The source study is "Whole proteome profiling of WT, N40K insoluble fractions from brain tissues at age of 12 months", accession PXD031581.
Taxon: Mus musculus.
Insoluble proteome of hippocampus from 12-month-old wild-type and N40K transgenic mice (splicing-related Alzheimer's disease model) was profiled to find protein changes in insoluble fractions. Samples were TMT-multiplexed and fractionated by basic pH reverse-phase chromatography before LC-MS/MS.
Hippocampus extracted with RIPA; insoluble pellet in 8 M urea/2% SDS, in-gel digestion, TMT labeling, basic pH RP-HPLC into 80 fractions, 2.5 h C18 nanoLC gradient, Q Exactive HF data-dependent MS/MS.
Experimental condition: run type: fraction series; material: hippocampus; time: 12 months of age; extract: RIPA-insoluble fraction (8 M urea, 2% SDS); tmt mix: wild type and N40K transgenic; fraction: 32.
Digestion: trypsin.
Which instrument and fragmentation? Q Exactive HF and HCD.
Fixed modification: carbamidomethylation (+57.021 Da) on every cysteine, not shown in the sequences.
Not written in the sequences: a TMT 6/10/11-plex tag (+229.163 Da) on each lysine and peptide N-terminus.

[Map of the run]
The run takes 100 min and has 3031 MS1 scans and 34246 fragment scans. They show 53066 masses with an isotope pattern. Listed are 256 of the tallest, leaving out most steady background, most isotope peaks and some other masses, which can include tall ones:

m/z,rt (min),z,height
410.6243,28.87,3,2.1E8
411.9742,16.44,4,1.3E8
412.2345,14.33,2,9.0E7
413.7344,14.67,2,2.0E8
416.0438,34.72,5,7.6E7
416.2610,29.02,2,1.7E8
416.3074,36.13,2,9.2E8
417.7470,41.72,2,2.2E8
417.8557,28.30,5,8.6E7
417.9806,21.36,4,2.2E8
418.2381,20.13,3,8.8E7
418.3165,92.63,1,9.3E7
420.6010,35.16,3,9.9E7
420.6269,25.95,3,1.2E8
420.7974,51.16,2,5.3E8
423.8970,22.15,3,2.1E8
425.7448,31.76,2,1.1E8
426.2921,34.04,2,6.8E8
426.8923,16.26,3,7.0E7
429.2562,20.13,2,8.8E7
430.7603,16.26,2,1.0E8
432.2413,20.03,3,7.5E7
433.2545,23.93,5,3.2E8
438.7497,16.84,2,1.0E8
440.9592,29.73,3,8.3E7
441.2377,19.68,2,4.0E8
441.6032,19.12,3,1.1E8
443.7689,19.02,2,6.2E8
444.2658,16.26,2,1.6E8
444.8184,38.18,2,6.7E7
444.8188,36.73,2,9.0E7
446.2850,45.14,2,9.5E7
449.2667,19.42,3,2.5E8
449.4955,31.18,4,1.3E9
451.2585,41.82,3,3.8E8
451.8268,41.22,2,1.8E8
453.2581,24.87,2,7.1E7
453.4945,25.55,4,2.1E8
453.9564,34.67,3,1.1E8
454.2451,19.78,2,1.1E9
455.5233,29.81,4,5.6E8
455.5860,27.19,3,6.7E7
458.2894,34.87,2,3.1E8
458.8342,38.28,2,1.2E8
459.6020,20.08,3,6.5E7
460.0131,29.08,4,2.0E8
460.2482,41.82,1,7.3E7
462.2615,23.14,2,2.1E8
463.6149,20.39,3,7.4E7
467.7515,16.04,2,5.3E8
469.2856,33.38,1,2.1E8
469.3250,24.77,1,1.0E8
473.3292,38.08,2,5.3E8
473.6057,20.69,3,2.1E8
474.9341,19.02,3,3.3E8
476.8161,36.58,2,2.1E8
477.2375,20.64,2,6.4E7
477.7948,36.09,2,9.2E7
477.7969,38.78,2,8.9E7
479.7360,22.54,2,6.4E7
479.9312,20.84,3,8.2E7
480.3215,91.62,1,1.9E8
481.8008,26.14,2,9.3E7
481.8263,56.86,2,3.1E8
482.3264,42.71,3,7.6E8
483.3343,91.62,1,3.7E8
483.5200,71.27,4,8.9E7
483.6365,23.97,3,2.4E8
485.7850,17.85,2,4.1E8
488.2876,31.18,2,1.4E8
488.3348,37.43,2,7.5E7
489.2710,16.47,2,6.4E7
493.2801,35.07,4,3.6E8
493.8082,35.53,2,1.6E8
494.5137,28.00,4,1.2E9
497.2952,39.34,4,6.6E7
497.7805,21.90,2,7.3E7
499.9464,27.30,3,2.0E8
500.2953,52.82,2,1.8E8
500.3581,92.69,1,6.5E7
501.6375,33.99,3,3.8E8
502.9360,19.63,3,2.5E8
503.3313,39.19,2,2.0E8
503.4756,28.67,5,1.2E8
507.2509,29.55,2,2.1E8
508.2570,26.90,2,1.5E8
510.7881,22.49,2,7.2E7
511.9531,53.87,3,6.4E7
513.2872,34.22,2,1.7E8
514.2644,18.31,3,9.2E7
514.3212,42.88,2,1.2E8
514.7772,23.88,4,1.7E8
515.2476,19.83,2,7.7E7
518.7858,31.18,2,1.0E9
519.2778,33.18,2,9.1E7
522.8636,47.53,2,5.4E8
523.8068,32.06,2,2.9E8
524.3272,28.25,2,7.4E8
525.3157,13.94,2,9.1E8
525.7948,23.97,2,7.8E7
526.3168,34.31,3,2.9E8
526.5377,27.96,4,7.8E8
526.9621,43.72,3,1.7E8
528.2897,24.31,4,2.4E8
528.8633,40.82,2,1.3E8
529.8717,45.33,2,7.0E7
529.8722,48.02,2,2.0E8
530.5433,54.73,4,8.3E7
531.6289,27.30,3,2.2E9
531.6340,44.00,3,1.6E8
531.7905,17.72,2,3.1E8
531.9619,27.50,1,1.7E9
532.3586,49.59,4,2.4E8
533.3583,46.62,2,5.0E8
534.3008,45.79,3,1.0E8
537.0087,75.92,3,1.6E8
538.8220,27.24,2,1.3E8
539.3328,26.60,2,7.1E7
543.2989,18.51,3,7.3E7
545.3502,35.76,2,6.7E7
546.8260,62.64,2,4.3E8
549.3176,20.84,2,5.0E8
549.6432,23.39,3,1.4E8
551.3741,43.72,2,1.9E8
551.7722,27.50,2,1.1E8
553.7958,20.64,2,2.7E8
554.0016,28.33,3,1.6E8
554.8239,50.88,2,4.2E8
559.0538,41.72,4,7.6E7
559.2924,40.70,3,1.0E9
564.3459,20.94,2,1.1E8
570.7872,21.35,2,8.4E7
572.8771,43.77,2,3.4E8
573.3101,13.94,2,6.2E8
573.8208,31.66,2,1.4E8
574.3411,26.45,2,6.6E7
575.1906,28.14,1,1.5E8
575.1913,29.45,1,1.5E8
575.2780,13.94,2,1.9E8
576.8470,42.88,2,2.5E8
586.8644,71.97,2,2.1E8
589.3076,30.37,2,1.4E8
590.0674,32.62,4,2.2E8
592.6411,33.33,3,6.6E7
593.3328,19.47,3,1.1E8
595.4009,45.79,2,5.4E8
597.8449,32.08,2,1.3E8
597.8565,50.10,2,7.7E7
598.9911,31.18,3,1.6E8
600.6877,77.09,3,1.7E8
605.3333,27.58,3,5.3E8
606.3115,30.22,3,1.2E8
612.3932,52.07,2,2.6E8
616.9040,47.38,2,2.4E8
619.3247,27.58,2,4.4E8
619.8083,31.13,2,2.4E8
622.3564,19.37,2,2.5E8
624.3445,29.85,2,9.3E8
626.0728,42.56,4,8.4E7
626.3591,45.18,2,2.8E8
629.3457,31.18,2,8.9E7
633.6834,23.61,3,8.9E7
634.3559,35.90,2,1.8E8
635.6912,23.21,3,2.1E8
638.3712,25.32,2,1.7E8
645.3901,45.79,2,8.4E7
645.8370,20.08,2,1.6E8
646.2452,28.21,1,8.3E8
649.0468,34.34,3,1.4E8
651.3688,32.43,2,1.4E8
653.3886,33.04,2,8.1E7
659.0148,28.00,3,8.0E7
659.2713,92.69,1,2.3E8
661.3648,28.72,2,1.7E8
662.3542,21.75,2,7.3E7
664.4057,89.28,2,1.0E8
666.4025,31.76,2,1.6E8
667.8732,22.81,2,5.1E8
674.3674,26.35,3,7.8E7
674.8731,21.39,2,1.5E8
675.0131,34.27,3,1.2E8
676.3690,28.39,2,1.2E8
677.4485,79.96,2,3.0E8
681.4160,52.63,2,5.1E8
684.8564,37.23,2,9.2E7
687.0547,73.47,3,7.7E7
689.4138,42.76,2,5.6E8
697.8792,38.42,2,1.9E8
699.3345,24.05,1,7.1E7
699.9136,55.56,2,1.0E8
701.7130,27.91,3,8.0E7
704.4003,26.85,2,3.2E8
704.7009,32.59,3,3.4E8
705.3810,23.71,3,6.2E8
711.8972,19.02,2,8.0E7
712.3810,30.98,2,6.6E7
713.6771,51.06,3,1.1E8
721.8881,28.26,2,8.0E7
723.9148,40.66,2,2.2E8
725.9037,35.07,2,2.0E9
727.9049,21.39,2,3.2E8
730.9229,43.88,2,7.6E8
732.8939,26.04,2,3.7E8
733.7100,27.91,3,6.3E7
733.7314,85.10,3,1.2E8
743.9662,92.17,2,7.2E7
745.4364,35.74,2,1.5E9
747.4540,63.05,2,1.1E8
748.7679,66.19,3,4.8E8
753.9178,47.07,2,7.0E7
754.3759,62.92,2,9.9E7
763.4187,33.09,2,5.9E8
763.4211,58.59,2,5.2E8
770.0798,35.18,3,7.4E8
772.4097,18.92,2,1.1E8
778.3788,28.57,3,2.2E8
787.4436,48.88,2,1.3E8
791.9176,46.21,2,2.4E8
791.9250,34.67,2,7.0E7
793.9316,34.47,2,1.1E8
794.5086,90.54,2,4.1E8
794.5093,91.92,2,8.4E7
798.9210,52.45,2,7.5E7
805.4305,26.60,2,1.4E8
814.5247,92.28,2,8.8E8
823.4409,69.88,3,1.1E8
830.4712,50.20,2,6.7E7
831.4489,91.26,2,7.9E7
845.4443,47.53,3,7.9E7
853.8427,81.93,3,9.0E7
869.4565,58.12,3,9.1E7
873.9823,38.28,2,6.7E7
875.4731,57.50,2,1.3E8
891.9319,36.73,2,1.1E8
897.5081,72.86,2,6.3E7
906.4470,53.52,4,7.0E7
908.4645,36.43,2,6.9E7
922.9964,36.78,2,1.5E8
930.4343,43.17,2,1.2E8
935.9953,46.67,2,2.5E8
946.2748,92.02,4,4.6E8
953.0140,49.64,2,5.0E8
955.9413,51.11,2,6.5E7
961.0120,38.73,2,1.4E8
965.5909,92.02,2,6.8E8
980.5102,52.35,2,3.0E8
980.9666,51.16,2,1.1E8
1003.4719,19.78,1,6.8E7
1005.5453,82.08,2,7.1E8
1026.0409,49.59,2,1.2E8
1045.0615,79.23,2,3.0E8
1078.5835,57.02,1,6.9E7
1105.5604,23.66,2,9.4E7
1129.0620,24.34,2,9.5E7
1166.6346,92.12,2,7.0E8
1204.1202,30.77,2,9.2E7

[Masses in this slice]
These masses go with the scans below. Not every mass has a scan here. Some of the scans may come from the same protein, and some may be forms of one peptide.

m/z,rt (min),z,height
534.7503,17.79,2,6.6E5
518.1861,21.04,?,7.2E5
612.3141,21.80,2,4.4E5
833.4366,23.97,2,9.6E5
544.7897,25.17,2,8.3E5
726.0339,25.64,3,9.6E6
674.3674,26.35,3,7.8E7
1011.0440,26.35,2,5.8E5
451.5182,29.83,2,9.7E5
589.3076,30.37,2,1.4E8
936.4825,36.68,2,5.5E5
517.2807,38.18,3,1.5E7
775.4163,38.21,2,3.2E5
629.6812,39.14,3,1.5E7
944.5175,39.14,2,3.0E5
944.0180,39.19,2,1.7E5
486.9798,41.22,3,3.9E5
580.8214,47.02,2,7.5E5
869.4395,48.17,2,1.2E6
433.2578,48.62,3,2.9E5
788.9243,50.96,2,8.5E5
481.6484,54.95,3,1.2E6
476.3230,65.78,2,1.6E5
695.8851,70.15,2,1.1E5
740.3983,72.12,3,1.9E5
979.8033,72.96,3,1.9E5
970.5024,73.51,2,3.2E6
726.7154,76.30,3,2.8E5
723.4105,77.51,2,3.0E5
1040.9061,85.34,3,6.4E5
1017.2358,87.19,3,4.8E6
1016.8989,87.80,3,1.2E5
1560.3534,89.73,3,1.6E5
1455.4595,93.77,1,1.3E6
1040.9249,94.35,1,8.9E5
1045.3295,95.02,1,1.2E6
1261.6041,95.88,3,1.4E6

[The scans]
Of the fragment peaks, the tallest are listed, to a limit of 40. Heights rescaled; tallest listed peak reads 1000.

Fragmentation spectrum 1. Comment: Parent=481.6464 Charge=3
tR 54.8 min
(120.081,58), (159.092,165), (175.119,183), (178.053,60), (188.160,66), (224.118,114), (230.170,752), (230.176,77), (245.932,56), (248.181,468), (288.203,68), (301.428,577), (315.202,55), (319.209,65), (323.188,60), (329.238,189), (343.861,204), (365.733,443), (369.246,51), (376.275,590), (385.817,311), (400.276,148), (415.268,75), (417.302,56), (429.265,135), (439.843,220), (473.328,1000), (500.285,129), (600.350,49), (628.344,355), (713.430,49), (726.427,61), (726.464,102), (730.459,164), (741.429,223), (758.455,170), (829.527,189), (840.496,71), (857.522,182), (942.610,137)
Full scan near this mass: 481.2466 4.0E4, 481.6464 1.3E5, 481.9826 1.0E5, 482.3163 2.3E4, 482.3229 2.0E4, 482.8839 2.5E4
Match: RMQLVLPK
How sure: firm
Source protein: Glia-derived nexin (Serpine2, Q07235)
Assignments: 230.170 (whole tag) | 323.188 (b3^2) | 376.275 (y1) | 429.265 (b5^2) | 473.328 (y2) | 500.285 (b2-17) | 628.344 (b3-17) | 730.459 (a4) | 741.429 (b4-17) | 758.455 (b4) | 829.527 (a5) | 840.496 (b5-17) | 857.522 (b5)

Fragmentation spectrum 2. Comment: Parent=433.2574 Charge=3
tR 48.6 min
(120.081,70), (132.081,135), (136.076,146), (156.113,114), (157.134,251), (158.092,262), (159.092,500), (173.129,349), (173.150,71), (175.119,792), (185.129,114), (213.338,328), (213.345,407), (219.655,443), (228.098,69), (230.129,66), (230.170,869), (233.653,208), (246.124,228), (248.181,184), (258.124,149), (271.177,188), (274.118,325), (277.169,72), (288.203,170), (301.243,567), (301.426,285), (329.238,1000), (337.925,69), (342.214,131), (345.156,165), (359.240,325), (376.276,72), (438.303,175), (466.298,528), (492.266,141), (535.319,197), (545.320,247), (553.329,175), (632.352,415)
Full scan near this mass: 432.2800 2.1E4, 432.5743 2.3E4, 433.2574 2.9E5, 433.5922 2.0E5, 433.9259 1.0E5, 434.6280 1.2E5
Match: VHSLSWALR
How sure: firm
Source protein: tRNA (34-2'-O)-methyltransferase regulator WDR6 (Wdr6, Q99ME2)
Assignments: 157.134 (internal AL-28) | 158.092 (y1-17) | 159.092 (immonium W) | 175.119 (y1) | 185.129 (internal AL) | 230.129 (internal WA-28) | 230.170 (whole tag) | 233.653 (b2^2) | 246.124 (internal SW-28) | 258.124 (internal WA) | 271.177 (y2-17) | 274.118 (internal SW) | 277.169 (b3^2) | 288.203 (y2) | 301.243 (a1) | 329.238 (b1) | 342.214 (y3-17) | 345.156 (internal SWA) | 359.240 (y3) | 438.303 (a2) | 466.298 (b2) | 535.319 (b3-18) | 545.320 (y4) | 553.329 (b3) | 632.352 (y5)

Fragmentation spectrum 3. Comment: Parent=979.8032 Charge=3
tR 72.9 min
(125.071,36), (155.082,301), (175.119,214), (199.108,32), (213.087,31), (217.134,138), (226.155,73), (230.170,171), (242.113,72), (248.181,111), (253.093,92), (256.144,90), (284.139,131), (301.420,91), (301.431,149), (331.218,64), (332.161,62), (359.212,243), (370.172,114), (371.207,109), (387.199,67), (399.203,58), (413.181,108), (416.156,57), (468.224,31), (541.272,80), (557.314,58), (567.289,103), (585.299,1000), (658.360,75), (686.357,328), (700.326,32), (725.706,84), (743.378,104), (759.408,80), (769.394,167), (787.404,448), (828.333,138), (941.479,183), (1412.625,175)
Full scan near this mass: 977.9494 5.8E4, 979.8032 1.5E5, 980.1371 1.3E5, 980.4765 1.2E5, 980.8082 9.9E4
Match: EPTETPGPFSPGVPWEYHDPTPN(+0.98)R
How sure: good
Source protein: Leucine-rich repeat-containing protein 7 (Lrrc7, Q80TE7)
Assignments: 155.082 (internal PG) | 175.119 (y1) | 199.108 (internal PT) | 213.087 (internal DP) | 230.170 (whole tag) | 242.113 (internal SPG) | 253.093 (internal HD) | 256.144 (internal PW-28) | 284.139 (internal PW) | 331.218 (a1) | 332.161 (internal PFS) | 359.212 (b1) | 370.172 (y3-17) | 387.199 (y3) | 399.203 (internal PGPF) | 413.181 (internal PWE) | 416.156 (internal YHD) | 557.314 (b3) | 567.289 (y5-18) | 585.299 (y5) | 658.360 (a4) | 686.357 (b4) | 700.326 (y6) | 759.408 (a5) | 769.394 (b5-18) | 787.404 (b5) | 828.333 (internal PWEYHD) | 941.479 (b7) | 1412.625 (y11)

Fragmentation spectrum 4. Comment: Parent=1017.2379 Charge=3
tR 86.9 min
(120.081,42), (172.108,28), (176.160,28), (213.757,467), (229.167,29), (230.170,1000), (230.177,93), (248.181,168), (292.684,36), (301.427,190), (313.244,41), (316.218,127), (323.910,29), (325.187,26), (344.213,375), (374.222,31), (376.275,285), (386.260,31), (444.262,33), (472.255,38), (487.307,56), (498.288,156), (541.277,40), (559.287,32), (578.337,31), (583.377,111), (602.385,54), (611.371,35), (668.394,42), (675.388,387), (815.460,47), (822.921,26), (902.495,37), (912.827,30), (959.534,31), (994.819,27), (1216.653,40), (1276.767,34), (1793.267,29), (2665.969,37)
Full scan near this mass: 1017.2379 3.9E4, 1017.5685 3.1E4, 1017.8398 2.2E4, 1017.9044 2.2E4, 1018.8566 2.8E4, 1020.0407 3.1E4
Match: NPGLGFSISGGISGQGNPFKPSDK as its M+1 isotope
How sure: good
Source protein: Leucine-rich repeat-containing protein 7 (Lrrc7, Q80TE7)
Assignments: 120.081 (immonium F) | 230.170 (whole tag) | 316.218 (a1) | 325.187 (internal PGLG) | 344.213 (b1) | 376.275 (y1) | 472.255 (internal PGLGF) | 498.288 (b3) | 559.287 (internal PGLGFS) | 578.337 (y3) | 583.377 (a4) | 602.385 (internal PFK) | 611.371 (b4) | 668.394 (b5) | 675.388 (y4) | 815.460 (b6) | 902.495 (b7) | 1216.653 (b11) | 1276.767 (y7)

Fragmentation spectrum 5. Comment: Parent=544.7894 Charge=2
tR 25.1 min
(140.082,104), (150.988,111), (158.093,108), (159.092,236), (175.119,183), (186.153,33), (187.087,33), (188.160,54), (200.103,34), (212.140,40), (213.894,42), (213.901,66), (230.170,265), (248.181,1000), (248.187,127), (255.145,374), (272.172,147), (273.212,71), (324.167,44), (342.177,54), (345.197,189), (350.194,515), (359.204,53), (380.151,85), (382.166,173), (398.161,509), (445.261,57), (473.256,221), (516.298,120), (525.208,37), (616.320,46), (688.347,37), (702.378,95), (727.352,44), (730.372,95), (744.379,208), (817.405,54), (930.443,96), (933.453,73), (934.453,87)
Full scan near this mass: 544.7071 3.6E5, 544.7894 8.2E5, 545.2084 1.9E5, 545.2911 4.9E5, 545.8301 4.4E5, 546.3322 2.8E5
Match: DQAWSPR
How sure: firm
Source protein: F-box only protein 10 (Fbxo10, Q7TQF2)
Assignments: 158.093 (y1-17) | 159.092 (immonium W) | 175.119 (y1) | 230.170 (whole tag) | 255.145 (y2-17) | 272.172 (y2) | 342.177 (y3-17) | 345.197 (b1) | 359.204 (y3) | 445.261 (a2) | 473.256 (b2) | 516.298 (a3) | 616.320 (y5) | 702.378 (a4) | 727.352 (y6-17) | 730.372 (b4) | 744.379 (y6) | 817.405 (b5)

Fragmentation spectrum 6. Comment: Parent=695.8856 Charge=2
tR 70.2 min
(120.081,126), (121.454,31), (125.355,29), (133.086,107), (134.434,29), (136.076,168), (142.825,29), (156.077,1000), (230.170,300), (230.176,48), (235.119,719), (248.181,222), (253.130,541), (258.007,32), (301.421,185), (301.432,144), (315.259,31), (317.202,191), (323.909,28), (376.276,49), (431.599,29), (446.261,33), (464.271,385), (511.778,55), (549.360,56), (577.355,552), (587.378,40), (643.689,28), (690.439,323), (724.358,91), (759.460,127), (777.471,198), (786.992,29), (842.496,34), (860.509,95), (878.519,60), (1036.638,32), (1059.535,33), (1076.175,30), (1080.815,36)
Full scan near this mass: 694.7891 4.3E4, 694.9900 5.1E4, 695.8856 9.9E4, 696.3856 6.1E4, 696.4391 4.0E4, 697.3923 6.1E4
Match: SFLLSTPYPH
How sure: firm
Source protein: Disks large homolog 2 (Dlg2, Q91XM9)
Assignments: 120.081 (immonium F) | 136.076 (immonium Y) | 156.077 (y1) | 230.170 (whole tag) | 235.119 (y2-18) | 253.130 (y2) | 317.202 (b1) | 446.261 (b2-18) | 464.271 (b2) | 549.360 (a3) | 577.355 (b3) | 690.439 (b4) | 759.460 (b5-18) | 777.471 (b5) | 860.509 (b6-18) | 878.519 (b6)

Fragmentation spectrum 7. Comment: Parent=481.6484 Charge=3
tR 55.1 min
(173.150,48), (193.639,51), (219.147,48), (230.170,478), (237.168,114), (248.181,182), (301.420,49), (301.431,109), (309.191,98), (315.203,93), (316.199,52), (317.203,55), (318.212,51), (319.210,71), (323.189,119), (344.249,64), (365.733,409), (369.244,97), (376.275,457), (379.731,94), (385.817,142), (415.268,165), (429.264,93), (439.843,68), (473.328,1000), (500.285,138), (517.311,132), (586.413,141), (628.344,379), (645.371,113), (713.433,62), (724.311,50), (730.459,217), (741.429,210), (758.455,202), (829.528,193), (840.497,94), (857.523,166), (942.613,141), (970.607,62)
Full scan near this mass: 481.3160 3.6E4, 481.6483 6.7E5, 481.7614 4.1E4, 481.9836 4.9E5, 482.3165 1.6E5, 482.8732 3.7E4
The same precursor as scan 1 and at about the same time. Shared peaks include scan 1's b3^2, b4, b5, b5^2, y1 and y2.
Match: RMQLVLPK
How sure: firm
Source protein: Glia-derived nexin (Serpine2, Q07235)
Assignments: 193.639 (b1^2) | 230.170 (whole tag) | 237.168 (y2^2) | 323.189 (b3^2) | 376.275 (y1) | 379.731 (b4^2) | 429.264 (b5^2) | 473.328 (y2) | 500.285 (b2-17) | 517.311 (b2) | 586.413 (y3) | 628.344 (b3-17) | 645.371 (b3) | 730.459 (a4) | 741.429 (b4-17) | 758.455 (b4) | 829.528 (a5) | 840.497 (b5-17) | 857.523 (b5) | 942.613 (a6) | 970.607 (b6)

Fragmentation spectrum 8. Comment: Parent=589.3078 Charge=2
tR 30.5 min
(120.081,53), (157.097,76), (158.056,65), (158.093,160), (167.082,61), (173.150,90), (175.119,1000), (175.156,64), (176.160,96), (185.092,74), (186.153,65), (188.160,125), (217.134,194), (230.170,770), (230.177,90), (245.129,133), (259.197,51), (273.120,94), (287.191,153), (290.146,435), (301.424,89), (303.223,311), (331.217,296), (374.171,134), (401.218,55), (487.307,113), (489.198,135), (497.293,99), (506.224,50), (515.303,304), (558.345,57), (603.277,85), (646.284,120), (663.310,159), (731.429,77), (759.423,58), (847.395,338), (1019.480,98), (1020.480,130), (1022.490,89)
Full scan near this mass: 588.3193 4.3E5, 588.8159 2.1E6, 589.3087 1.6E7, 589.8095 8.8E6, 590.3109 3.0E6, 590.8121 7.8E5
Match: TPSPFEDR
How sure: firm
Source protein: Leucine-rich repeat-containing protein 7 (Lrrc7, Q80TE7)
Assignments: 120.081 (immonium F) | 157.097 (internal PS-28) | 158.093 (y1-17) | 167.082 (internal PS-18) | 175.119 (y1) | 185.092 (internal PS) | 217.134 (internal PF-28) | 230.170 (whole tag) | 245.129 (internal PF) | 273.120 (y2-17) | 290.146 (y2) | 303.223 (a1) | 331.217 (b1) | 374.171 (internal PFE) | 487.307 (a3) | 489.198 (internal PFED) | 497.293 (b3-18) | 515.303 (b3) | 646.284 (y5-17) | 663.310 (y5) | 731.429 (a5) | 759.423 (b5) | 847.395 (y7)

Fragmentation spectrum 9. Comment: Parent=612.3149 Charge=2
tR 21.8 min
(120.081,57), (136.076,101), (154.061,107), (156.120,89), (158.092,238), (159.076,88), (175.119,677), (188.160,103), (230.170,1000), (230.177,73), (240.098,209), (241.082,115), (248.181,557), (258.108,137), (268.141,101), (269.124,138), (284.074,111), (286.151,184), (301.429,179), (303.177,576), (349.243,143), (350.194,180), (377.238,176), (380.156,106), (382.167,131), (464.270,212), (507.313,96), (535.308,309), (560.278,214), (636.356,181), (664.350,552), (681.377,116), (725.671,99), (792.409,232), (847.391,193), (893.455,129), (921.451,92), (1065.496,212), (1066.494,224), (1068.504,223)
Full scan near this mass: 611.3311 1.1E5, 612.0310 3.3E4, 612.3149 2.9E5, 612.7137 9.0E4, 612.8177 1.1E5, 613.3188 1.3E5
Match: FSAEQEQR
How sure: firm
Source protein: OTU domain-containing protein 7A (Otud7a, Q8R554)
Assignments: 120.081 (immonium F) | 158.092 (y1-17) | 159.076 (internal SA) | 175.119 (y1) | 230.170 (whole tag) | 240.098 (internal EQ-18) | 258.108 (internal EQ) | 286.151 (y2-17) | 303.177 (y2) | 349.243 (a1) | 377.238 (b1) | 464.270 (b2) | 507.313 (a3) | 535.308 (b3) | 560.278 (y4) | 636.356 (a4) | 664.350 (b4) | 792.409 (b5) | 847.391 (y7) | 893.455 (a6) | 921.451 (b6)

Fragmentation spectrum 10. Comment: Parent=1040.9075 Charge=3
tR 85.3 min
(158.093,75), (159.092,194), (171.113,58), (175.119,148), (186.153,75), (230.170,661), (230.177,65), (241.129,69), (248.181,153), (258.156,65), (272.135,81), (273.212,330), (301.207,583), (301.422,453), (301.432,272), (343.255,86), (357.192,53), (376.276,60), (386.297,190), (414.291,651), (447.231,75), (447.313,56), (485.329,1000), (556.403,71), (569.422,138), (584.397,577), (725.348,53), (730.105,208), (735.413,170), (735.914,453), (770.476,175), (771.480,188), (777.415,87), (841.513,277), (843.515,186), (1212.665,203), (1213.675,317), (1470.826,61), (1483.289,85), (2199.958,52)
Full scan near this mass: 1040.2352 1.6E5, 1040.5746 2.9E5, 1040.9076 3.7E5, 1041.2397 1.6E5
Match: ALAVWAVGTPGGPQDTRPGLTAQVVSAGGR as its M+2 isotope
How sure: good
Source protein: tRNA (34-2'-O)-methyltransferase regulator WDR6 (Wdr6, Q99ME2)
Assignments: 158.093 (y1-17) | 159.092 (immonium W) | 171.113 (internal AV) | 175.119 (y1) | 230.170 (whole tag) | 258.156 (internal TR) | 272.135 (y3-17) | 273.212 (a1) | 301.207 (b1) | 357.192 (internal AVW) | 386.297 (a2) | 414.291 (b2) | 447.231 (y5) | 485.329 (b3) | 556.403 (a4) | 584.397 (b4) | 735.413 (y15^2) | 735.914 (y15^2 M+1) | 770.476 (b5) | 771.480 (b5 M+1) | 841.513 (b6) | 1212.665 (y13) | 1213.675 (y13 M+1)

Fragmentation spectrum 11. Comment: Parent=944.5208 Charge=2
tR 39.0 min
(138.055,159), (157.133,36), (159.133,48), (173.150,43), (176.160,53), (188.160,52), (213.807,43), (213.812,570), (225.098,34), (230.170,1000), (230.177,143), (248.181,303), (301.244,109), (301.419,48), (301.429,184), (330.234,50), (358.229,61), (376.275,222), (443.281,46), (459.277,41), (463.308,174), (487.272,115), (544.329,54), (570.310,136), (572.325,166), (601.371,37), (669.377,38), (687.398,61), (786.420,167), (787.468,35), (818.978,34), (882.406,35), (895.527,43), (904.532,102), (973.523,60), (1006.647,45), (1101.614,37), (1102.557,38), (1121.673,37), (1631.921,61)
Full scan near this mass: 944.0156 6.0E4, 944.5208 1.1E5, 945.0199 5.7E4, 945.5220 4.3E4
Match: VNEVDVSEVSHSK as its M+1 isotope
How sure: firm
Source protein: Disks large homolog 2 (Dlg2, Q91XM9)
Assignments: 230.170 (whole tag) | 301.244 (a1) | 376.275 (y1) | 443.281 (b2) | 463.308 (y2) | 544.329 (a3) | 572.325 (b3) | 687.398 (y4) | 786.420 (b5) | 1101.614 (y8)

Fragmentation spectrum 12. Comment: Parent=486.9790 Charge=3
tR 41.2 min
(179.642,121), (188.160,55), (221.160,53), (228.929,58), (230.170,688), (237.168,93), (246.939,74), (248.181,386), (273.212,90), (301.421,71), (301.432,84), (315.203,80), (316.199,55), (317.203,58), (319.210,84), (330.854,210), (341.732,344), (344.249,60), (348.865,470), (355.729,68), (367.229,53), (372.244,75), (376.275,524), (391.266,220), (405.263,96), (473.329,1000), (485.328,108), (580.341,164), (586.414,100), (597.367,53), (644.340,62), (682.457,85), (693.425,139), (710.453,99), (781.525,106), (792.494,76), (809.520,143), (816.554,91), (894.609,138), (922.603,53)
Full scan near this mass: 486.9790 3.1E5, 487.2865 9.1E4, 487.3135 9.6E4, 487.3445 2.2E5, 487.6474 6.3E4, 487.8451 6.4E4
Against scan 7, the neutral mass is about 15.99 Da heavier. Recurring here: scan 7's y1, y2, y2^2 and y3.
Match: RM(+15.99)QLVLPK
How sure: good
Source protein: Glia-derived nexin (Serpine2, Q07235)
Assignments: 230.170 (whole tag) | 237.168 (y2^2) | 376.275 (y1) | 391.266 (y5-17^2) | 473.329 (y2) | 586.414 (y3) | 597.367 (b3-64) | 644.340 (b3-17) | 710.453 (b4-64) | 781.525 (y5-17) | 809.520 (b5-64) | 922.603 (b6-64)

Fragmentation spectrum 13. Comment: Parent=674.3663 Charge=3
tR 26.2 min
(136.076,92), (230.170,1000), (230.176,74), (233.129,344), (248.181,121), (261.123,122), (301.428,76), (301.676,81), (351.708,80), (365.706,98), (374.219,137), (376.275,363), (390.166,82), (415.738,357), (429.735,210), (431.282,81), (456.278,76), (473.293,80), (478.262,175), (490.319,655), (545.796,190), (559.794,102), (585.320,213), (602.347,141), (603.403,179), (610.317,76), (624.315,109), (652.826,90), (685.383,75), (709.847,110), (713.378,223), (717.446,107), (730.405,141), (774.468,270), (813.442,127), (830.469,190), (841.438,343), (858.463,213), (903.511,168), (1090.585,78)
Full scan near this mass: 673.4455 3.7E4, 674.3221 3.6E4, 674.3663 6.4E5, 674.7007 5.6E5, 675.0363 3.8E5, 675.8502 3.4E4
Match: SREQQPYEGNINK
How sure: firm
Source protein: Leucine-rich repeat-containing protein 7 (Lrrc7, Q80TE7)
Assignments: 136.076 (immonium Y) | 230.170 (whole tag) | 233.129 (internal PY-28) | 261.123 (internal PY) | 301.676 (b3^2) | 365.706 (b4^2) | 376.275 (y1) | 390.166 (internal PYE) | 429.735 (b5^2) | 456.278 (b2-17) | 473.293 (y2-17) | 478.262 (b6^2) | 490.319 (y2) | 559.794 (b7^2) | 585.320 (b3-17) | 602.347 (b3) | 603.403 (y3) | 624.315 (b8^2) | 652.826 (b9^2) | 709.847 (b10^2) | 713.378 (b4-17) | 717.446 (y4) | 730.405 (b4) | 774.468 (y5) | 830.469 (a5) | 841.438 (b5-17) | 858.463 (b5) | 903.511 (y6)

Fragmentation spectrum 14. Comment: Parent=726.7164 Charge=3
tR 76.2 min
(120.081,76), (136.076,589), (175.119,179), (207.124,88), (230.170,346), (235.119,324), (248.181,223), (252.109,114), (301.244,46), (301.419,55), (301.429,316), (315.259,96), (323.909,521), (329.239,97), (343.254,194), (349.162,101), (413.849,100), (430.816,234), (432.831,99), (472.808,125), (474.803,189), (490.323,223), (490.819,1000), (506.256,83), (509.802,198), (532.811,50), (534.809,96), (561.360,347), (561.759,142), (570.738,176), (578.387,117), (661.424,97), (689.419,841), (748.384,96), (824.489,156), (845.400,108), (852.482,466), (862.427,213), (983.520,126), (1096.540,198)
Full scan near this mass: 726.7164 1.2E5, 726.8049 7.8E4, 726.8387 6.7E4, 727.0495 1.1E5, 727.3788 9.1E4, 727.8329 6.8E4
Match: IFAQYMVPHNLETTER
How sure: firm
Source protein: Sister chromatid cohesion protein PDS5 homolog B (Pds5b, Q4VA53)
Assignments: 120.081 (immonium F) | 136.076 (immonium Y) | 175.119 (y1) | 207.124 (internal PH-28) | 230.170 (whole tag) | 235.119 (internal PH) | 252.109 (internal HN) | 315.259 (a1) | 343.254 (b1) | 349.162 (internal PHN) | 490.323 (b2) | 506.256 (y4) | 561.360 (b3) | 661.424 (a4) | 689.419 (b4) | 748.384 (y6) | 824.489 (a5) | 845.400 (y7-17) | 852.482 (b5) | 862.427 (y7) | 983.520 (b6) | 1096.540 (y9)

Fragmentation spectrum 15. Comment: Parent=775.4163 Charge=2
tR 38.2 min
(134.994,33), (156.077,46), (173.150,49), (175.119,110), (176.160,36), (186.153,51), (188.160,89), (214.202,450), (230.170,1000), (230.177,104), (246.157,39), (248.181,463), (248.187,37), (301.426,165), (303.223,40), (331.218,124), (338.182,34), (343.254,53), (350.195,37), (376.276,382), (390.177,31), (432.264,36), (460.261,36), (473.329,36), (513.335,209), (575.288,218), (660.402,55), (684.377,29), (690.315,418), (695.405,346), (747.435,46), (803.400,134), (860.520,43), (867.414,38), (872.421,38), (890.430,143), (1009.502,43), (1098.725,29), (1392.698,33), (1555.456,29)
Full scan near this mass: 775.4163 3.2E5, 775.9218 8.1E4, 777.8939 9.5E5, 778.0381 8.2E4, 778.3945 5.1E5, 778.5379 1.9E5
Match: TEDDLSFHK
How sure: firm
Source protein: Tyrosine-protein kinase Fyn (Fyn, P39688)
Assignments: 230.170 (whole tag) | 303.223 (a1) | 331.218 (b1) | 376.276 (y1) | 432.264 (a2) | 460.261 (b2) | 513.335 (y2) | 575.288 (b3) | 660.402 (y3) | 690.315 (b4) | 747.435 (y4) | 803.400 (b5) | 860.520 (y5) | 872.421 (b6-18) | 890.430 (b6)

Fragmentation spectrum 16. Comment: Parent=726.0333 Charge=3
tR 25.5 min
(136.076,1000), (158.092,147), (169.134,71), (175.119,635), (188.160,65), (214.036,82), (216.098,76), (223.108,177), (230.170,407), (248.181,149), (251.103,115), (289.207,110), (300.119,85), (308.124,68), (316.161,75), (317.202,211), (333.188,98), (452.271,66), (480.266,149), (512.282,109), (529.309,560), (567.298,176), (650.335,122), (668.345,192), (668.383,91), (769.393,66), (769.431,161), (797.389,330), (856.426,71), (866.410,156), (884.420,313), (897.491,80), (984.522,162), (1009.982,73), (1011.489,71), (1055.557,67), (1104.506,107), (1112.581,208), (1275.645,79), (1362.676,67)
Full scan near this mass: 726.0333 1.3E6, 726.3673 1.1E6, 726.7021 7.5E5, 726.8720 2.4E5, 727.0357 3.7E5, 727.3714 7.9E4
Match: SYSTESYGASQTRPVSAR
How sure: firm
Source protein: Leucine-rich repeat-containing protein 7 (Lrrc7, Q80TE7)
Assignments: 136.076 (immonium Y) | 158.092 (y1-17) | 175.119 (y1) | 216.098 (internal SQ) | 223.108 (internal YS-28) | 230.170 (whole tag) | 251.103 (internal YS) | 289.207 (a1) | 308.124 (internal SYG) | 316.161 (y3-17) | 317.202 (b1) | 333.188 (y3) | 452.271 (a2) | 480.266 (b2) | 512.282 (y5-17) | 529.309 (y5) | 567.298 (b3) | 650.335 (b4-18) | 668.345 (b4) | 668.383 (y6-17) | 769.393 (a5) | 769.431 (y7-17) | 797.389 (b5) | 856.426 (a6) | 866.410 (b6-18) | 884.420 (b6) | 897.491 (y8-17) | 984.522 (y9-17) | 1055.557 (y10-17) | 1104.506 (b8) | 1112.581 (y11-17) | 1275.645 (y12-17) | 1362.676 (y13-17)

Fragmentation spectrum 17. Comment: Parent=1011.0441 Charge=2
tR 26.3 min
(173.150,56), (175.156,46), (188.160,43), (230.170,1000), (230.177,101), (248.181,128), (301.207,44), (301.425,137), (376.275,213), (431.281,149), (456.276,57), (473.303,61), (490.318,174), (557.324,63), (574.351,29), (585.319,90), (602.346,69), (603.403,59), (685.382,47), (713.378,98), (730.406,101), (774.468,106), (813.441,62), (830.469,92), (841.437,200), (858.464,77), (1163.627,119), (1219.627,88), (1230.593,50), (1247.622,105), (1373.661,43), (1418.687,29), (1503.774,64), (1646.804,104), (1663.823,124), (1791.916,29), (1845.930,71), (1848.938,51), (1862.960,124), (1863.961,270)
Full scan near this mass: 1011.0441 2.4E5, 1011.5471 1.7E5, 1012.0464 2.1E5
Same neutral mass as scan 13, in a different charge state and at about the same time. The peaks in common include that scan's b3, b4, b5, y1, y2, y3 and y5.
Match: SREQQPYEGNINK
How sure: firm
Source protein: Leucine-rich repeat-containing protein 7 (Lrrc7, Q80TE7)
Assignments: 230.170 (whole tag) | 376.275 (y1) | 456.276 (b2-17) | 473.303 (b2) | 490.318 (y2) | 574.351 (a3) | 585.319 (b3-17) | 602.346 (b3) | 603.403 (y3) | 713.378 (b4-17) | 730.406 (b4) | 774.468 (y5) | 830.469 (a5) | 841.437 (b5-17) | 858.464 (b5) | 1163.627 (y8) | 1219.627 (a8) | 1230.593 (b8-17) | 1247.622 (b8) | 1418.687 (b10)

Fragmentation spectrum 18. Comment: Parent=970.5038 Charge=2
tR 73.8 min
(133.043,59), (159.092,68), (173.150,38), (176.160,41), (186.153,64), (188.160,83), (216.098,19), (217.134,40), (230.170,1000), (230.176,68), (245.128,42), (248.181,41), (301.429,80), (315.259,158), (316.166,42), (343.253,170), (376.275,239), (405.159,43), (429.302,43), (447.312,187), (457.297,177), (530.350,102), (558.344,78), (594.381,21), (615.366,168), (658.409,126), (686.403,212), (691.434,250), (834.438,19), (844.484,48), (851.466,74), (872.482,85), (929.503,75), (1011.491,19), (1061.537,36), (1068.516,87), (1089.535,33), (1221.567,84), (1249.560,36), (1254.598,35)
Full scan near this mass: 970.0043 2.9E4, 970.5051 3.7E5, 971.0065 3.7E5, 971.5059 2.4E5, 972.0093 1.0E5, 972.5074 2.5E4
Match: LNTGAWGCCPFAK
How sure: firm
Source protein: Progranulin (Grn, P28798)
Assignments: 133.043 (immonium C(cam)) | 159.092 (immonium W) | 216.098 (internal NT) | 217.134 (internal PF-28) | 230.170 (whole tag) | 245.128 (internal PF) | 315.259 (a1) | 316.166 (internal PFA) | 343.253 (b1) | 376.275 (y1) | 405.159 (internal CPF) | 429.302 (a2) | 447.312 (y2) | 457.297 (b2) | 530.350 (a3) | 558.344 (b3) | 594.381 (y3) | 615.366 (b4) | 658.409 (a5) | 686.403 (b5) | 691.434 (y4) | 834.438 (y5-17) | 844.484 (a6) | 851.466 (y5) | 872.482 (b6) | 929.503 (b7) | 1011.491 (y6) | 1061.537 (a8) | 1068.516 (y7) | 1089.535 (b8) | 1221.567 (a9) | 1249.560 (b9) | 1254.598 (y8)

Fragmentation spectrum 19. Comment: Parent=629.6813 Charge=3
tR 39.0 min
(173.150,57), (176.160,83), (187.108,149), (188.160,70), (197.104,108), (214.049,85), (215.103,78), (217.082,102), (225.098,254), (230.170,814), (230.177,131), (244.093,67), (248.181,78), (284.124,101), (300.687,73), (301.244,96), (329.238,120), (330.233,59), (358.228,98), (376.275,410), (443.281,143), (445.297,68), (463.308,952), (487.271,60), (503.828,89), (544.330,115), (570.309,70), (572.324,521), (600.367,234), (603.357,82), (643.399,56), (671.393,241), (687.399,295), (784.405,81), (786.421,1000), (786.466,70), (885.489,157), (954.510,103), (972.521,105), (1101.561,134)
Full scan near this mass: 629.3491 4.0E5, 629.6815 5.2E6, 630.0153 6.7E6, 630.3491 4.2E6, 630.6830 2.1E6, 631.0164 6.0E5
Match: VNEVDVSEVSHSK
How sure: firm
Source protein: Disks large homolog 2 (Dlg2, Q91XM9)
Assignments: 187.108 (internal VS) | 197.104 (internal SH-28) | 215.103 (internal VD) | 217.082 (internal SE) | 225.098 (internal SH) | 230.170 (whole tag) | 244.093 (internal NE) | 300.687 (y3^2) | 301.244 (a1) | 329.238 (b1) | 376.275 (y1) | 443.281 (b2) | 445.297 (y2-18) | 463.308 (y2) | 544.330 (a3) | 572.324 (b3) | 600.367 (y3) | 643.399 (a4) | 671.393 (b4) | 687.399 (y4) | 786.421 (b5) | 786.466 (y5) | 885.489 (b6) | 954.510 (b7-18) | 972.521 (b7) | 1101.561 (b8)

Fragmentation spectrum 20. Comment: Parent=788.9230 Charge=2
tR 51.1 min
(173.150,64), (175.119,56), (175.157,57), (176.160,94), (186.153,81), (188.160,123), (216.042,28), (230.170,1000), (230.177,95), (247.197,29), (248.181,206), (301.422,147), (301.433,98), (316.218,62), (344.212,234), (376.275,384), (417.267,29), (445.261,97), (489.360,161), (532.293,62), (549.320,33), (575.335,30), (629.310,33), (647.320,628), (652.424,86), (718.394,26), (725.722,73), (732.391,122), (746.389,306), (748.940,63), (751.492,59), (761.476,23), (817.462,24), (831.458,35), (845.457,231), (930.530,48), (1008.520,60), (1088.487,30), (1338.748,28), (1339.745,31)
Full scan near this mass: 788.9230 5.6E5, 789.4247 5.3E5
Match: NTSDVVY(+79.97)LK
How sure: firm
Source protein: Disks large homolog 2 (Dlg2, Q91XM9)
Assignments: 216.042 (immonium Y(ph)) | 230.170 (whole tag) | 316.218 (a1) | 344.212 (b1) | 376.275 (y1) | 417.267 (a2) | 445.261 (b2) | 489.360 (y2) | 532.293 (b3) | 629.310 (b4-18) | 647.320 (b4) | 718.394 (a5) | 732.391 (y3) | 746.389 (b5) | 817.462 (a6) | 831.458 (y4) | 845.457 (b6) | 930.530 (y5) | 1088.487 (b7)

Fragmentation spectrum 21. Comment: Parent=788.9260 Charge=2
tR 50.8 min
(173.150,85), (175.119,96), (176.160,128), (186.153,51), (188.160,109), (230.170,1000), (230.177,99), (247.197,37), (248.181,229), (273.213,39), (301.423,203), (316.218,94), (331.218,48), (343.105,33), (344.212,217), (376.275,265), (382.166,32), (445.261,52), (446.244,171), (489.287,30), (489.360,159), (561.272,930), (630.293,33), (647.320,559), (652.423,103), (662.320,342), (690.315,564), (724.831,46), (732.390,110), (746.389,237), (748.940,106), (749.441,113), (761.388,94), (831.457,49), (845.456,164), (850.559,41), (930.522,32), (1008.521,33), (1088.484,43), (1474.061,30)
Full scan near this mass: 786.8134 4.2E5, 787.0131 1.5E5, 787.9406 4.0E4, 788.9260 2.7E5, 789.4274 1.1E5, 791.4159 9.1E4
Same precursor as scan 20 and at about the same time. The peaks in common include that scan's b5, b6, b7, y1, y2, y3, y4 and y5.
Match: NTSDVVY(+79.97)LK
How sure: firm
Source protein: Disks large homolog 2 (Dlg2, Q91XM9)
Assignments: 230.170 (whole tag) | 316.218 (a1) | 344.212 (b1) | 376.275 (y1) | 445.261 (b2) | 489.360 (y2) | 630.293 (b4-17) | 647.320 (b4) | 732.390 (y3) | 746.389 (b5) | 831.457 (y4) | 845.456 (b6) | 930.522 (y5) | 1088.484 (b7)

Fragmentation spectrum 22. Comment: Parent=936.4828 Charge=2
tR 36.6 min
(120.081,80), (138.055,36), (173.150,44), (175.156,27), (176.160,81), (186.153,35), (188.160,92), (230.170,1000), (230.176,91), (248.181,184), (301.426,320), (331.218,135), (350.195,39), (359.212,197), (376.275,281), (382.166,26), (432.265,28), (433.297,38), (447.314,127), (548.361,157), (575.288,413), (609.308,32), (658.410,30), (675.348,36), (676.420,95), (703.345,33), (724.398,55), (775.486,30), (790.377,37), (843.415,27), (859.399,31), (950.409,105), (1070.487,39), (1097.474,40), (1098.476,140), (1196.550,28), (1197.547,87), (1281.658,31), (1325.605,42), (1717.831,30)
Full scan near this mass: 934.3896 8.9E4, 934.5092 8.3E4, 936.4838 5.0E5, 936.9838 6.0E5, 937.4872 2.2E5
Match: ETDQSCFVQTAK
How sure: firm
Source protein: E3 ubiquitin-protein ligase Trim36 (Trim36, Q80WG7)
Assignments: 120.081 (immonium F) | 230.170 (whole tag) | 331.218 (a1) | 359.212 (b1) | 376.275 (y1) | 432.265 (a2) | 447.314 (y2) | 548.361 (y3) | 575.288 (b3) | 658.410 (y4-18) | 675.348 (a4) | 676.420 (y4) | 703.345 (b4) | 775.486 (y5) | 790.377 (b5) | 950.409 (b6) | 1097.474 (b7) | 1196.550 (b8)

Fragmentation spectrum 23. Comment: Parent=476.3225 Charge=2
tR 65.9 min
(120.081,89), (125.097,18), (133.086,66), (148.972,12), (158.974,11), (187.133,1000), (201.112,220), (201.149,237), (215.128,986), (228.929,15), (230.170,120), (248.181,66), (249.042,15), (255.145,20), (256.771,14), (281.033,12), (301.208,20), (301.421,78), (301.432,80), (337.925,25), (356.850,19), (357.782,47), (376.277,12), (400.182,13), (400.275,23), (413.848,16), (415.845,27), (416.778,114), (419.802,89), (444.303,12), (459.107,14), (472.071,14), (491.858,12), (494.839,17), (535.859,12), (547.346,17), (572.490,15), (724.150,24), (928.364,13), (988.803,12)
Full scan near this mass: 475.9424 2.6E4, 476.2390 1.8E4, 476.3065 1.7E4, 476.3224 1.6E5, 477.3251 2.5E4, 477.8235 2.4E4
Match: not identified

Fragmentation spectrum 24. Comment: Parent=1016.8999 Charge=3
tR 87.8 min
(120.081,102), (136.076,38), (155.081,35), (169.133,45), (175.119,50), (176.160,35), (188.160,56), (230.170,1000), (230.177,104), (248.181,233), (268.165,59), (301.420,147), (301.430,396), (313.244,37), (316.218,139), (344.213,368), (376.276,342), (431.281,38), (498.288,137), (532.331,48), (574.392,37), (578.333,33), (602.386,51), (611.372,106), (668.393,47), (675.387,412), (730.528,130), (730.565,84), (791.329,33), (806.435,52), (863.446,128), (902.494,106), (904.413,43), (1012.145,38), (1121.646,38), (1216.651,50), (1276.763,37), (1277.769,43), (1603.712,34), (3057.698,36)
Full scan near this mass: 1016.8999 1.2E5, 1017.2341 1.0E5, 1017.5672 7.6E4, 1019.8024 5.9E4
Match: NPGLGFSISGGISGQGNPFKPSDK
How sure: good
Source protein: Leucine-rich repeat-containing protein 7 (Lrrc7, Q80TE7)
Assignments: 120.081 (immonium F) | 230.170 (whole tag) | 268.165 (internal PGL) | 316.218 (a1) | 344.213 (b1) | 376.276 (y1) | 498.288 (b3) | 578.333 (y3) | 602.386 (internal PFK) | 611.372 (b4) | 668.393 (b5) | 675.387 (y4) | 902.494 (b7) | 1216.651 (b11) | 1276.763 (y7) | 1277.769 (y7 M+1)

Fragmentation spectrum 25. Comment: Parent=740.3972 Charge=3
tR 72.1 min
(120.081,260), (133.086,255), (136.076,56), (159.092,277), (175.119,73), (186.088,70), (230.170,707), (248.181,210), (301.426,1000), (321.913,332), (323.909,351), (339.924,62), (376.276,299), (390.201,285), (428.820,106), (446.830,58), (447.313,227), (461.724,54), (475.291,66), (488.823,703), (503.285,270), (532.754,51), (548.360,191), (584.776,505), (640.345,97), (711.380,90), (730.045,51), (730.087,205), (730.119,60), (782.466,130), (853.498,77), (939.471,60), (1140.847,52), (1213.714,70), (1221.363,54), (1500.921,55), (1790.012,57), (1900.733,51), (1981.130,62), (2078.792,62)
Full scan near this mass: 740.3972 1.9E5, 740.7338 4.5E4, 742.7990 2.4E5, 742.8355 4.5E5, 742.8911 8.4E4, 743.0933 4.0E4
Match: CLHANNWLQASFTAK
How sure: firm
Source protein: Fibronectin type III and SPRY domain-containing protein 1 (Fsd1, Q7TPM6)
Assignments: 120.081 (immonium F) | 159.092 (immonium W) | 230.170 (whole tag) | 376.276 (y1) | 390.201 (b1) | 447.313 (y2) | 461.724 (b6-17^2) | 475.291 (a2) | 503.285 (b2) | 548.360 (y3) | 640.345 (b3) | 711.380 (b4) | 782.466 (y5) | 853.498 (y6) | 939.471 (b6)

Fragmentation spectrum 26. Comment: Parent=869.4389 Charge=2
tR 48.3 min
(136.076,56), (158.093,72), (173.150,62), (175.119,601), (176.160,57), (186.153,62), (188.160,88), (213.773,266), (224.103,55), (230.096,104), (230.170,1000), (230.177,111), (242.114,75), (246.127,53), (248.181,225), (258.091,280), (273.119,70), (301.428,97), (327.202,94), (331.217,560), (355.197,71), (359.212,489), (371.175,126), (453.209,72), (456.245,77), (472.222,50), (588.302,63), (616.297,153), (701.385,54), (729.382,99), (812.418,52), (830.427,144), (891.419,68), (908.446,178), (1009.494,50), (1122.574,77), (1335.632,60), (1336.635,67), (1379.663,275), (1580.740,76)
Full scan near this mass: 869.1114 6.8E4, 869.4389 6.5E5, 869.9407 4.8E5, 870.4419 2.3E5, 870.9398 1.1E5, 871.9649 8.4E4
Match: EPCITPSGITYDR
How sure: firm
Source protein: E3 ubiquitin-protein ligase CHIP (Stub1, Q9WUD1)
Assignments: 136.076 (immonium Y) | 158.093 (y1-17) | 175.119 (y1) | 224.103 (internal PSG-18) | 230.096 (internal PC-28) | 230.170 (whole tag) | 242.114 (internal PSG) | 258.091 (internal PC) | 273.119 (y2-17) | 331.217 (a1) | 355.197 (internal PSGI) | 359.212 (b1) | 371.175 (internal PCI) | 453.209 (y3) | 456.245 (internal PSGIT) | 472.222 (internal PCIT) | 588.302 (a3) | 616.297 (b3) | 701.385 (a4) | 729.382 (b4) | 812.418 (b5-18) | 830.427 (b5) | 891.419 (y8-17) | 908.446 (y8) | 1009.494 (y9) | 1122.574 (y10) | 1379.663 (y12)

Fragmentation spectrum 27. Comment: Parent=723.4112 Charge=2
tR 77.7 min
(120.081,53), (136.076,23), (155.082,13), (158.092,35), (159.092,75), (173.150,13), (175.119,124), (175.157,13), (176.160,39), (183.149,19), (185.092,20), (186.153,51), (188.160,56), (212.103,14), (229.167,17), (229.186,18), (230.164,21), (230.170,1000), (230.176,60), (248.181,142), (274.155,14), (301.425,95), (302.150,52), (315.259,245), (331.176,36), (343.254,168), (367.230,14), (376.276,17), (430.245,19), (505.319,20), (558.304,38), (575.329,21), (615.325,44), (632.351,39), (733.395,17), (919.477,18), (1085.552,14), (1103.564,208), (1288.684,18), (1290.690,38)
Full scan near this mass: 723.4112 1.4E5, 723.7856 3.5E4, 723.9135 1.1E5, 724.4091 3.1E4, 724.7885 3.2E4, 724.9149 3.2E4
Match: IPSWTGPGFVR
How sure: firm
Source protein: Laminin subunit beta-1 (Lamb1, P02469)
Assignments: 120.081 (immonium F) | 158.092 (y1-17) | 159.092 (immonium W) | 175.119 (y1) | 212.103 (internal GPG) | 230.170 (whole tag) | 302.150 (internal PGF) | 315.259 (a1) | 343.254 (b1) | 558.304 (y5-17) | 575.329 (y5) | 615.325 (y6-17) | 632.351 (y6) | 733.395 (y7) | 919.477 (y8) | 1085.552 (y10-18) | 1103.564 (y10)

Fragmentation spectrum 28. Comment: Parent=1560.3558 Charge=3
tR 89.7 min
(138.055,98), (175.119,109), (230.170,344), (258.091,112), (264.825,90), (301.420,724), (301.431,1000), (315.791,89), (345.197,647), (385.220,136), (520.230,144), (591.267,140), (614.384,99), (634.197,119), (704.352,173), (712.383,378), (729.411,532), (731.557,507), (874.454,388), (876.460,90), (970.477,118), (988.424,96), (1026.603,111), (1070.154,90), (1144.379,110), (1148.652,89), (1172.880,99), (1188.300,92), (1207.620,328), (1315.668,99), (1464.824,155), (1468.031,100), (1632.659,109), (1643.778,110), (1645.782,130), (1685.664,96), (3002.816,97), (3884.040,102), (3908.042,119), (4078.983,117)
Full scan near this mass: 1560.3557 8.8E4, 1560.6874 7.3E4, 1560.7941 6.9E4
Match: DIRDPNLCEPCTCDPAGSEN(+0.98)GGICDGYTDFSVGLIAGQCR as its M+2 isotope
How sure: tentative
Could also be: DIRDPNLCEPCTCDPAGSENGGICDGYTDFSVGLIAGQCR as its M+3 isotope [tentative]
Source protein: Laminin subunit beta-1 (Lamb1, P02469)
Assignments (top candidate): 175.119 (y1) | 230.170 (whole tag) | 345.197 (b1) | 385.220 (internal IRD) | 520.230 (y4) | 591.267 (y5) | 614.384 (b3) | 634.197 (internal PCTCD) | 704.352 (y6) | 712.383 (b4-17) | 729.411 (b4) | 874.454 (y8) | 988.424 (b14^2) | 1207.620 (y11) | 1643.778 (y15)

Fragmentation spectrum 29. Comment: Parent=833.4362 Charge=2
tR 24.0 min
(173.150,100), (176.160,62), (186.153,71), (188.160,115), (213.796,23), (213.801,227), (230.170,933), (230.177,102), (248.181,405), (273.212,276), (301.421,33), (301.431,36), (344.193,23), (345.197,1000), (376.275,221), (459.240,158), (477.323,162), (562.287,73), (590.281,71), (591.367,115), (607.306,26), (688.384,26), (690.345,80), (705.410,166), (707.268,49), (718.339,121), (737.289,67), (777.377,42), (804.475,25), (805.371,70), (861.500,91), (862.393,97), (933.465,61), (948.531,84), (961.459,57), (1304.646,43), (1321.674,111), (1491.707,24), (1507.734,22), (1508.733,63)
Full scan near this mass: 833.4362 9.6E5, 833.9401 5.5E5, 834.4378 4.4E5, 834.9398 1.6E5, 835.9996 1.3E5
Match: N(+0.98)NMQSGVNNTK
How sure: firm
Source protein: NADH dehydrogenase [ubiquinone] iron-sulfur protein 4, mitochondrial (Ndufs4, Q9CXZ1)
Assignments: 230.170 (whole tag) | 345.197 (b1) | 376.275 (y1) | 459.240 (b2) | 477.323 (y2) | 562.287 (a3) | 590.281 (b3) | 591.367 (y3) | 688.384 (y4-17) | 690.345 (a4) | 705.410 (y4) | 718.339 (b4) | 777.377 (a5) | 804.475 (y5) | 805.371 (b5) | 861.500 (y6) | 862.393 (b6) | 933.465 (a7) | 948.531 (y7) | 961.459 (b7) | 1304.646 (y10-17) | 1321.674 (y10)

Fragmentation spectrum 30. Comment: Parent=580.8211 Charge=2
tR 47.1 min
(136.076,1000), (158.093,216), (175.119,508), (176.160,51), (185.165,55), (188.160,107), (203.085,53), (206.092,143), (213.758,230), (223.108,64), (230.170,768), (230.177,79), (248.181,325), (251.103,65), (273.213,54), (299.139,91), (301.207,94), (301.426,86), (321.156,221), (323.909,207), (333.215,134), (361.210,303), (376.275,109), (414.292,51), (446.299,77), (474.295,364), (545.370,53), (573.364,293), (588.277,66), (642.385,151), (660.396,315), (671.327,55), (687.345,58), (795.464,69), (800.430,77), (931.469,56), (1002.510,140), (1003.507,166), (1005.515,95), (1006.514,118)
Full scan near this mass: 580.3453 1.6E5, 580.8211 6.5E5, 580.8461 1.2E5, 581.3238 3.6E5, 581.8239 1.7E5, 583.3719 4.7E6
Match: MLVSYYR
How sure: firm
Source protein: WASH complex subunit 5 (Washc5, Q8C2E7)
Assignments: 136.076 (immonium Y) | 158.093 (y1-17) | 175.119 (y1) | 223.108 (internal SY-28) | 230.170 (whole tag) | 251.103 (internal SY) | 321.156 (y2-17) | 333.215 (a1) | 361.210 (b1) | 446.299 (a2) | 474.295 (b2) | 545.370 (a3) | 573.364 (b3) | 588.277 (y4) | 642.385 (b4-18) | 660.396 (b4) | 687.345 (y5) | 800.430 (y6)

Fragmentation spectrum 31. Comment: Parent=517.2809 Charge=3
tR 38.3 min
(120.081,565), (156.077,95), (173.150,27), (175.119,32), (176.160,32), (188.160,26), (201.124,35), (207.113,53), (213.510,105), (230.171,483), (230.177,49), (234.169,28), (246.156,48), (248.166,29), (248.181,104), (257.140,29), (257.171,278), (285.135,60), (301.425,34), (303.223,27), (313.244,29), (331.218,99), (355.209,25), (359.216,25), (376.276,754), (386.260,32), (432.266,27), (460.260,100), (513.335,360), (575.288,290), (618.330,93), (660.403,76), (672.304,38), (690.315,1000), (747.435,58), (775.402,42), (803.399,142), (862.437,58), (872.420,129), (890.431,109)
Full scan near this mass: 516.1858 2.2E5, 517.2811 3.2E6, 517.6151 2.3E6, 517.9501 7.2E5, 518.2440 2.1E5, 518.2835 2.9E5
Same neutral mass as scan 15, at another charge and at about the same time. Shared peaks include that scan's b3, b4, b5, b6, y1, y2, y3 and y4.
Match: TEDDLSFHK
How sure: firm
Source protein: Tyrosine-protein kinase Fyn (Fyn, P39688)
Assignments: 120.081 (immonium F) | 201.124 (internal LS) | 230.171 (whole tag) | 257.140 (internal FH-28) | 257.171 (y2^2) | 285.135 (internal FH) | 303.223 (a1) | 331.218 (b1) | 376.276 (y1) | 432.266 (a2) | 460.260 (b2) | 513.335 (y2) | 575.288 (b3) | 660.403 (y3) | 672.304 (b4-18) | 690.315 (b4) | 747.435 (y4) | 775.402 (a5) | 803.399 (b5) | 862.437 (a6) | 872.420 (b6-18) | 890.431 (b6)

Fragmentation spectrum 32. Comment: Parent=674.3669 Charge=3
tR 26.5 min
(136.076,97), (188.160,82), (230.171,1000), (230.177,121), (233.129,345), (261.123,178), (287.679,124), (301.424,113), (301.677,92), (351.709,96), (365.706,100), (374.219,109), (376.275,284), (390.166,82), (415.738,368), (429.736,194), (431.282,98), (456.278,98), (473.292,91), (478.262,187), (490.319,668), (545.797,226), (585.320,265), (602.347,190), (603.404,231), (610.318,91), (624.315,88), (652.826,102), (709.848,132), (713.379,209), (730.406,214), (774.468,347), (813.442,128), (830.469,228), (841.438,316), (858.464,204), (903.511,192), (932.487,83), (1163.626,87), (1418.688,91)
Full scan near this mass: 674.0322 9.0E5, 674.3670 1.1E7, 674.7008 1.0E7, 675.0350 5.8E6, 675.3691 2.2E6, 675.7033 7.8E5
The same precursor as scan 13 and at about the same time. The peaks in common include scan 13's b8^2, b9^2, b10^2, y1, y2, y3, y5 and y6.
Match: SREQQPYEGNINK
How sure: firm
Source protein: Leucine-rich repeat-containing protein 7 (Lrrc7, Q80TE7)
Assignments: 136.076 (immonium Y) | 230.171 (whole tag) | 233.129 (internal PY-28) | 261.123 (internal PY) | 301.677 (b3^2) | 365.706 (b4^2) | 376.275 (y1) | 390.166 (internal PYE) | 429.736 (b5^2) | 456.278 (b2-17) | 473.292 (y2-17) | 478.262 (b6^2) | 490.319 (y2) | 585.320 (b3-17) | 602.347 (b3) | 603.404 (y3) | 624.315 (b8^2) | 652.826 (b9^2) | 709.848 (b10^2) | 713.379 (b4-17) | 730.406 (b4) | 774.468 (y5) | 830.469 (a5) | 841.438 (b5-17) | 858.464 (b5) | 903.511 (y6) | 1163.626 (y8) | 1418.688 (b10)

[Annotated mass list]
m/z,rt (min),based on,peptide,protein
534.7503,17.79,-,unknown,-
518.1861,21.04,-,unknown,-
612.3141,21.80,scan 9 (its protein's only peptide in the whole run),FSAEQEQR,Otud7a (rests on one peptide)
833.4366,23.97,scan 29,N(+0.98)NMQSGVNNTK,Ndufs4
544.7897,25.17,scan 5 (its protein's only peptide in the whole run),DQAWSPR,Fbxo10 (rests on one peptide)
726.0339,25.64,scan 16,SYSTESYGASQTRPVSAR,Lrrc7
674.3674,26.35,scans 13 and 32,SREQQPYEGNINK,Lrrc7
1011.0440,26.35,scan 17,SREQQPYEGNINK,Lrrc7
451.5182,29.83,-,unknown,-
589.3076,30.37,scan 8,TPSPFEDR,Lrrc7
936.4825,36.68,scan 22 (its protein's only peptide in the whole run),ETDQSCFVQTAK,Trim36 (rests on one peptide)
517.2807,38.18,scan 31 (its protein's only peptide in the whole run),TEDDLSFHK,Fyn (rests on one peptide)
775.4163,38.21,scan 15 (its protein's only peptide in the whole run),TEDDLSFHK,Fyn (rests on one peptide)
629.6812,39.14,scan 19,VNEVDVSEVSHSK,Dlg2
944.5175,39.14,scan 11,VNEVDVSEVSHSK as its M+1 isotope,Dlg2
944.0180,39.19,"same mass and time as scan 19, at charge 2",VNEVDVSEVSHSK,Dlg2
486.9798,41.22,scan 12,RM(+15.99)QLVLPK,Serpine2
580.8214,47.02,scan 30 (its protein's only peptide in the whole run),MLVSYYR,Washc5 (rests on one peptide)
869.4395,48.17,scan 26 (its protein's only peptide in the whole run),EPCITPSGITYDR,Stub1 (rests on one peptide)
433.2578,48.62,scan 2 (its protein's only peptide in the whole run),VHSLSWALR,Wdr6 (rests on one peptide)
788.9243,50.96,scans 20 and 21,NTSDVVY(+79.97)LK,Dlg2
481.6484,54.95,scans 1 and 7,RMQLVLPK,Serpine2
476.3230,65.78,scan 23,unknown,-
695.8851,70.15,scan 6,SFLLSTPYPH,Dlg2
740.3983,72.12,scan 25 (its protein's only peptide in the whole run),CLHANNWLQASFTAK,Fsd1 (rests on one peptide)
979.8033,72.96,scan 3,EPTETPGPFSPGVPWEYHDPTPN(+0.98)R,Lrrc7
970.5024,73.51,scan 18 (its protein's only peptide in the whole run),LNTGAWGCCPFAK,Grn (rests on one peptide)
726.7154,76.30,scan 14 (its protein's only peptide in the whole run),IFAQYMVPHNLETTER,Pds5b (rests on one peptide)
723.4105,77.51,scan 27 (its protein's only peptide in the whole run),IPSWTGPGFVR,Lamb1 (rests on one peptide)
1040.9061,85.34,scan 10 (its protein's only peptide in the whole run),ALAVWAVGTPGGPQDTRPGLTAQVVSAGGR as its M+2 isotope,Wdr6 (rests on one peptide)
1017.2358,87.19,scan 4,NPGLGFSISGGISGQGNPFKPSDK as its M+1 isotope,Lrrc7
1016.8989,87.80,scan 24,NPGLGFSISGGISGQGNPFKPSDK,Lrrc7
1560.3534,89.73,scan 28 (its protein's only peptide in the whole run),DIRDPNLCEPCTCDPAGSEN(+0.98)GGICDGYTDFSVGLIAGQCR as its M+2 isotope (uncertain),Lamb1 (rests on one peptide)
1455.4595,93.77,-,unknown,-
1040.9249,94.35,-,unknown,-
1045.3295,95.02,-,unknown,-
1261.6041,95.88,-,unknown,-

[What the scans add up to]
- Scans 2 and 10: 2 peptides of tRNA (34-2'-O)-methyltransferase regulator WDR6 (Wdr6, Q99ME2). These scans cover residues 438-446 and 779-808 of its 1125 residues.
- Scans 3, 4, 8, 13, 16, 17, 24 and 32: 5 peptides of Leucine-rich repeat-containing protein 7 (Lrrc7, Q80TE7). These scans cover residues 848-855, 880-903, 1204-1221, 1343-1355 and 1407-1430 of its 1490 residues.
- Scans 6, 11, 19, 20 and 21: 3 peptides of Disks large homolog 2 (Dlg2, Q91XM9). These scans cover residues 153-165, 267-275 and 372-381 of its 852 residues.
- Scans 27 and 28: 2 peptides of Laminin subunit beta-1 (Lamb1, P02469). These scans cover residues 388-427 and 580-590 of its 1786 residues.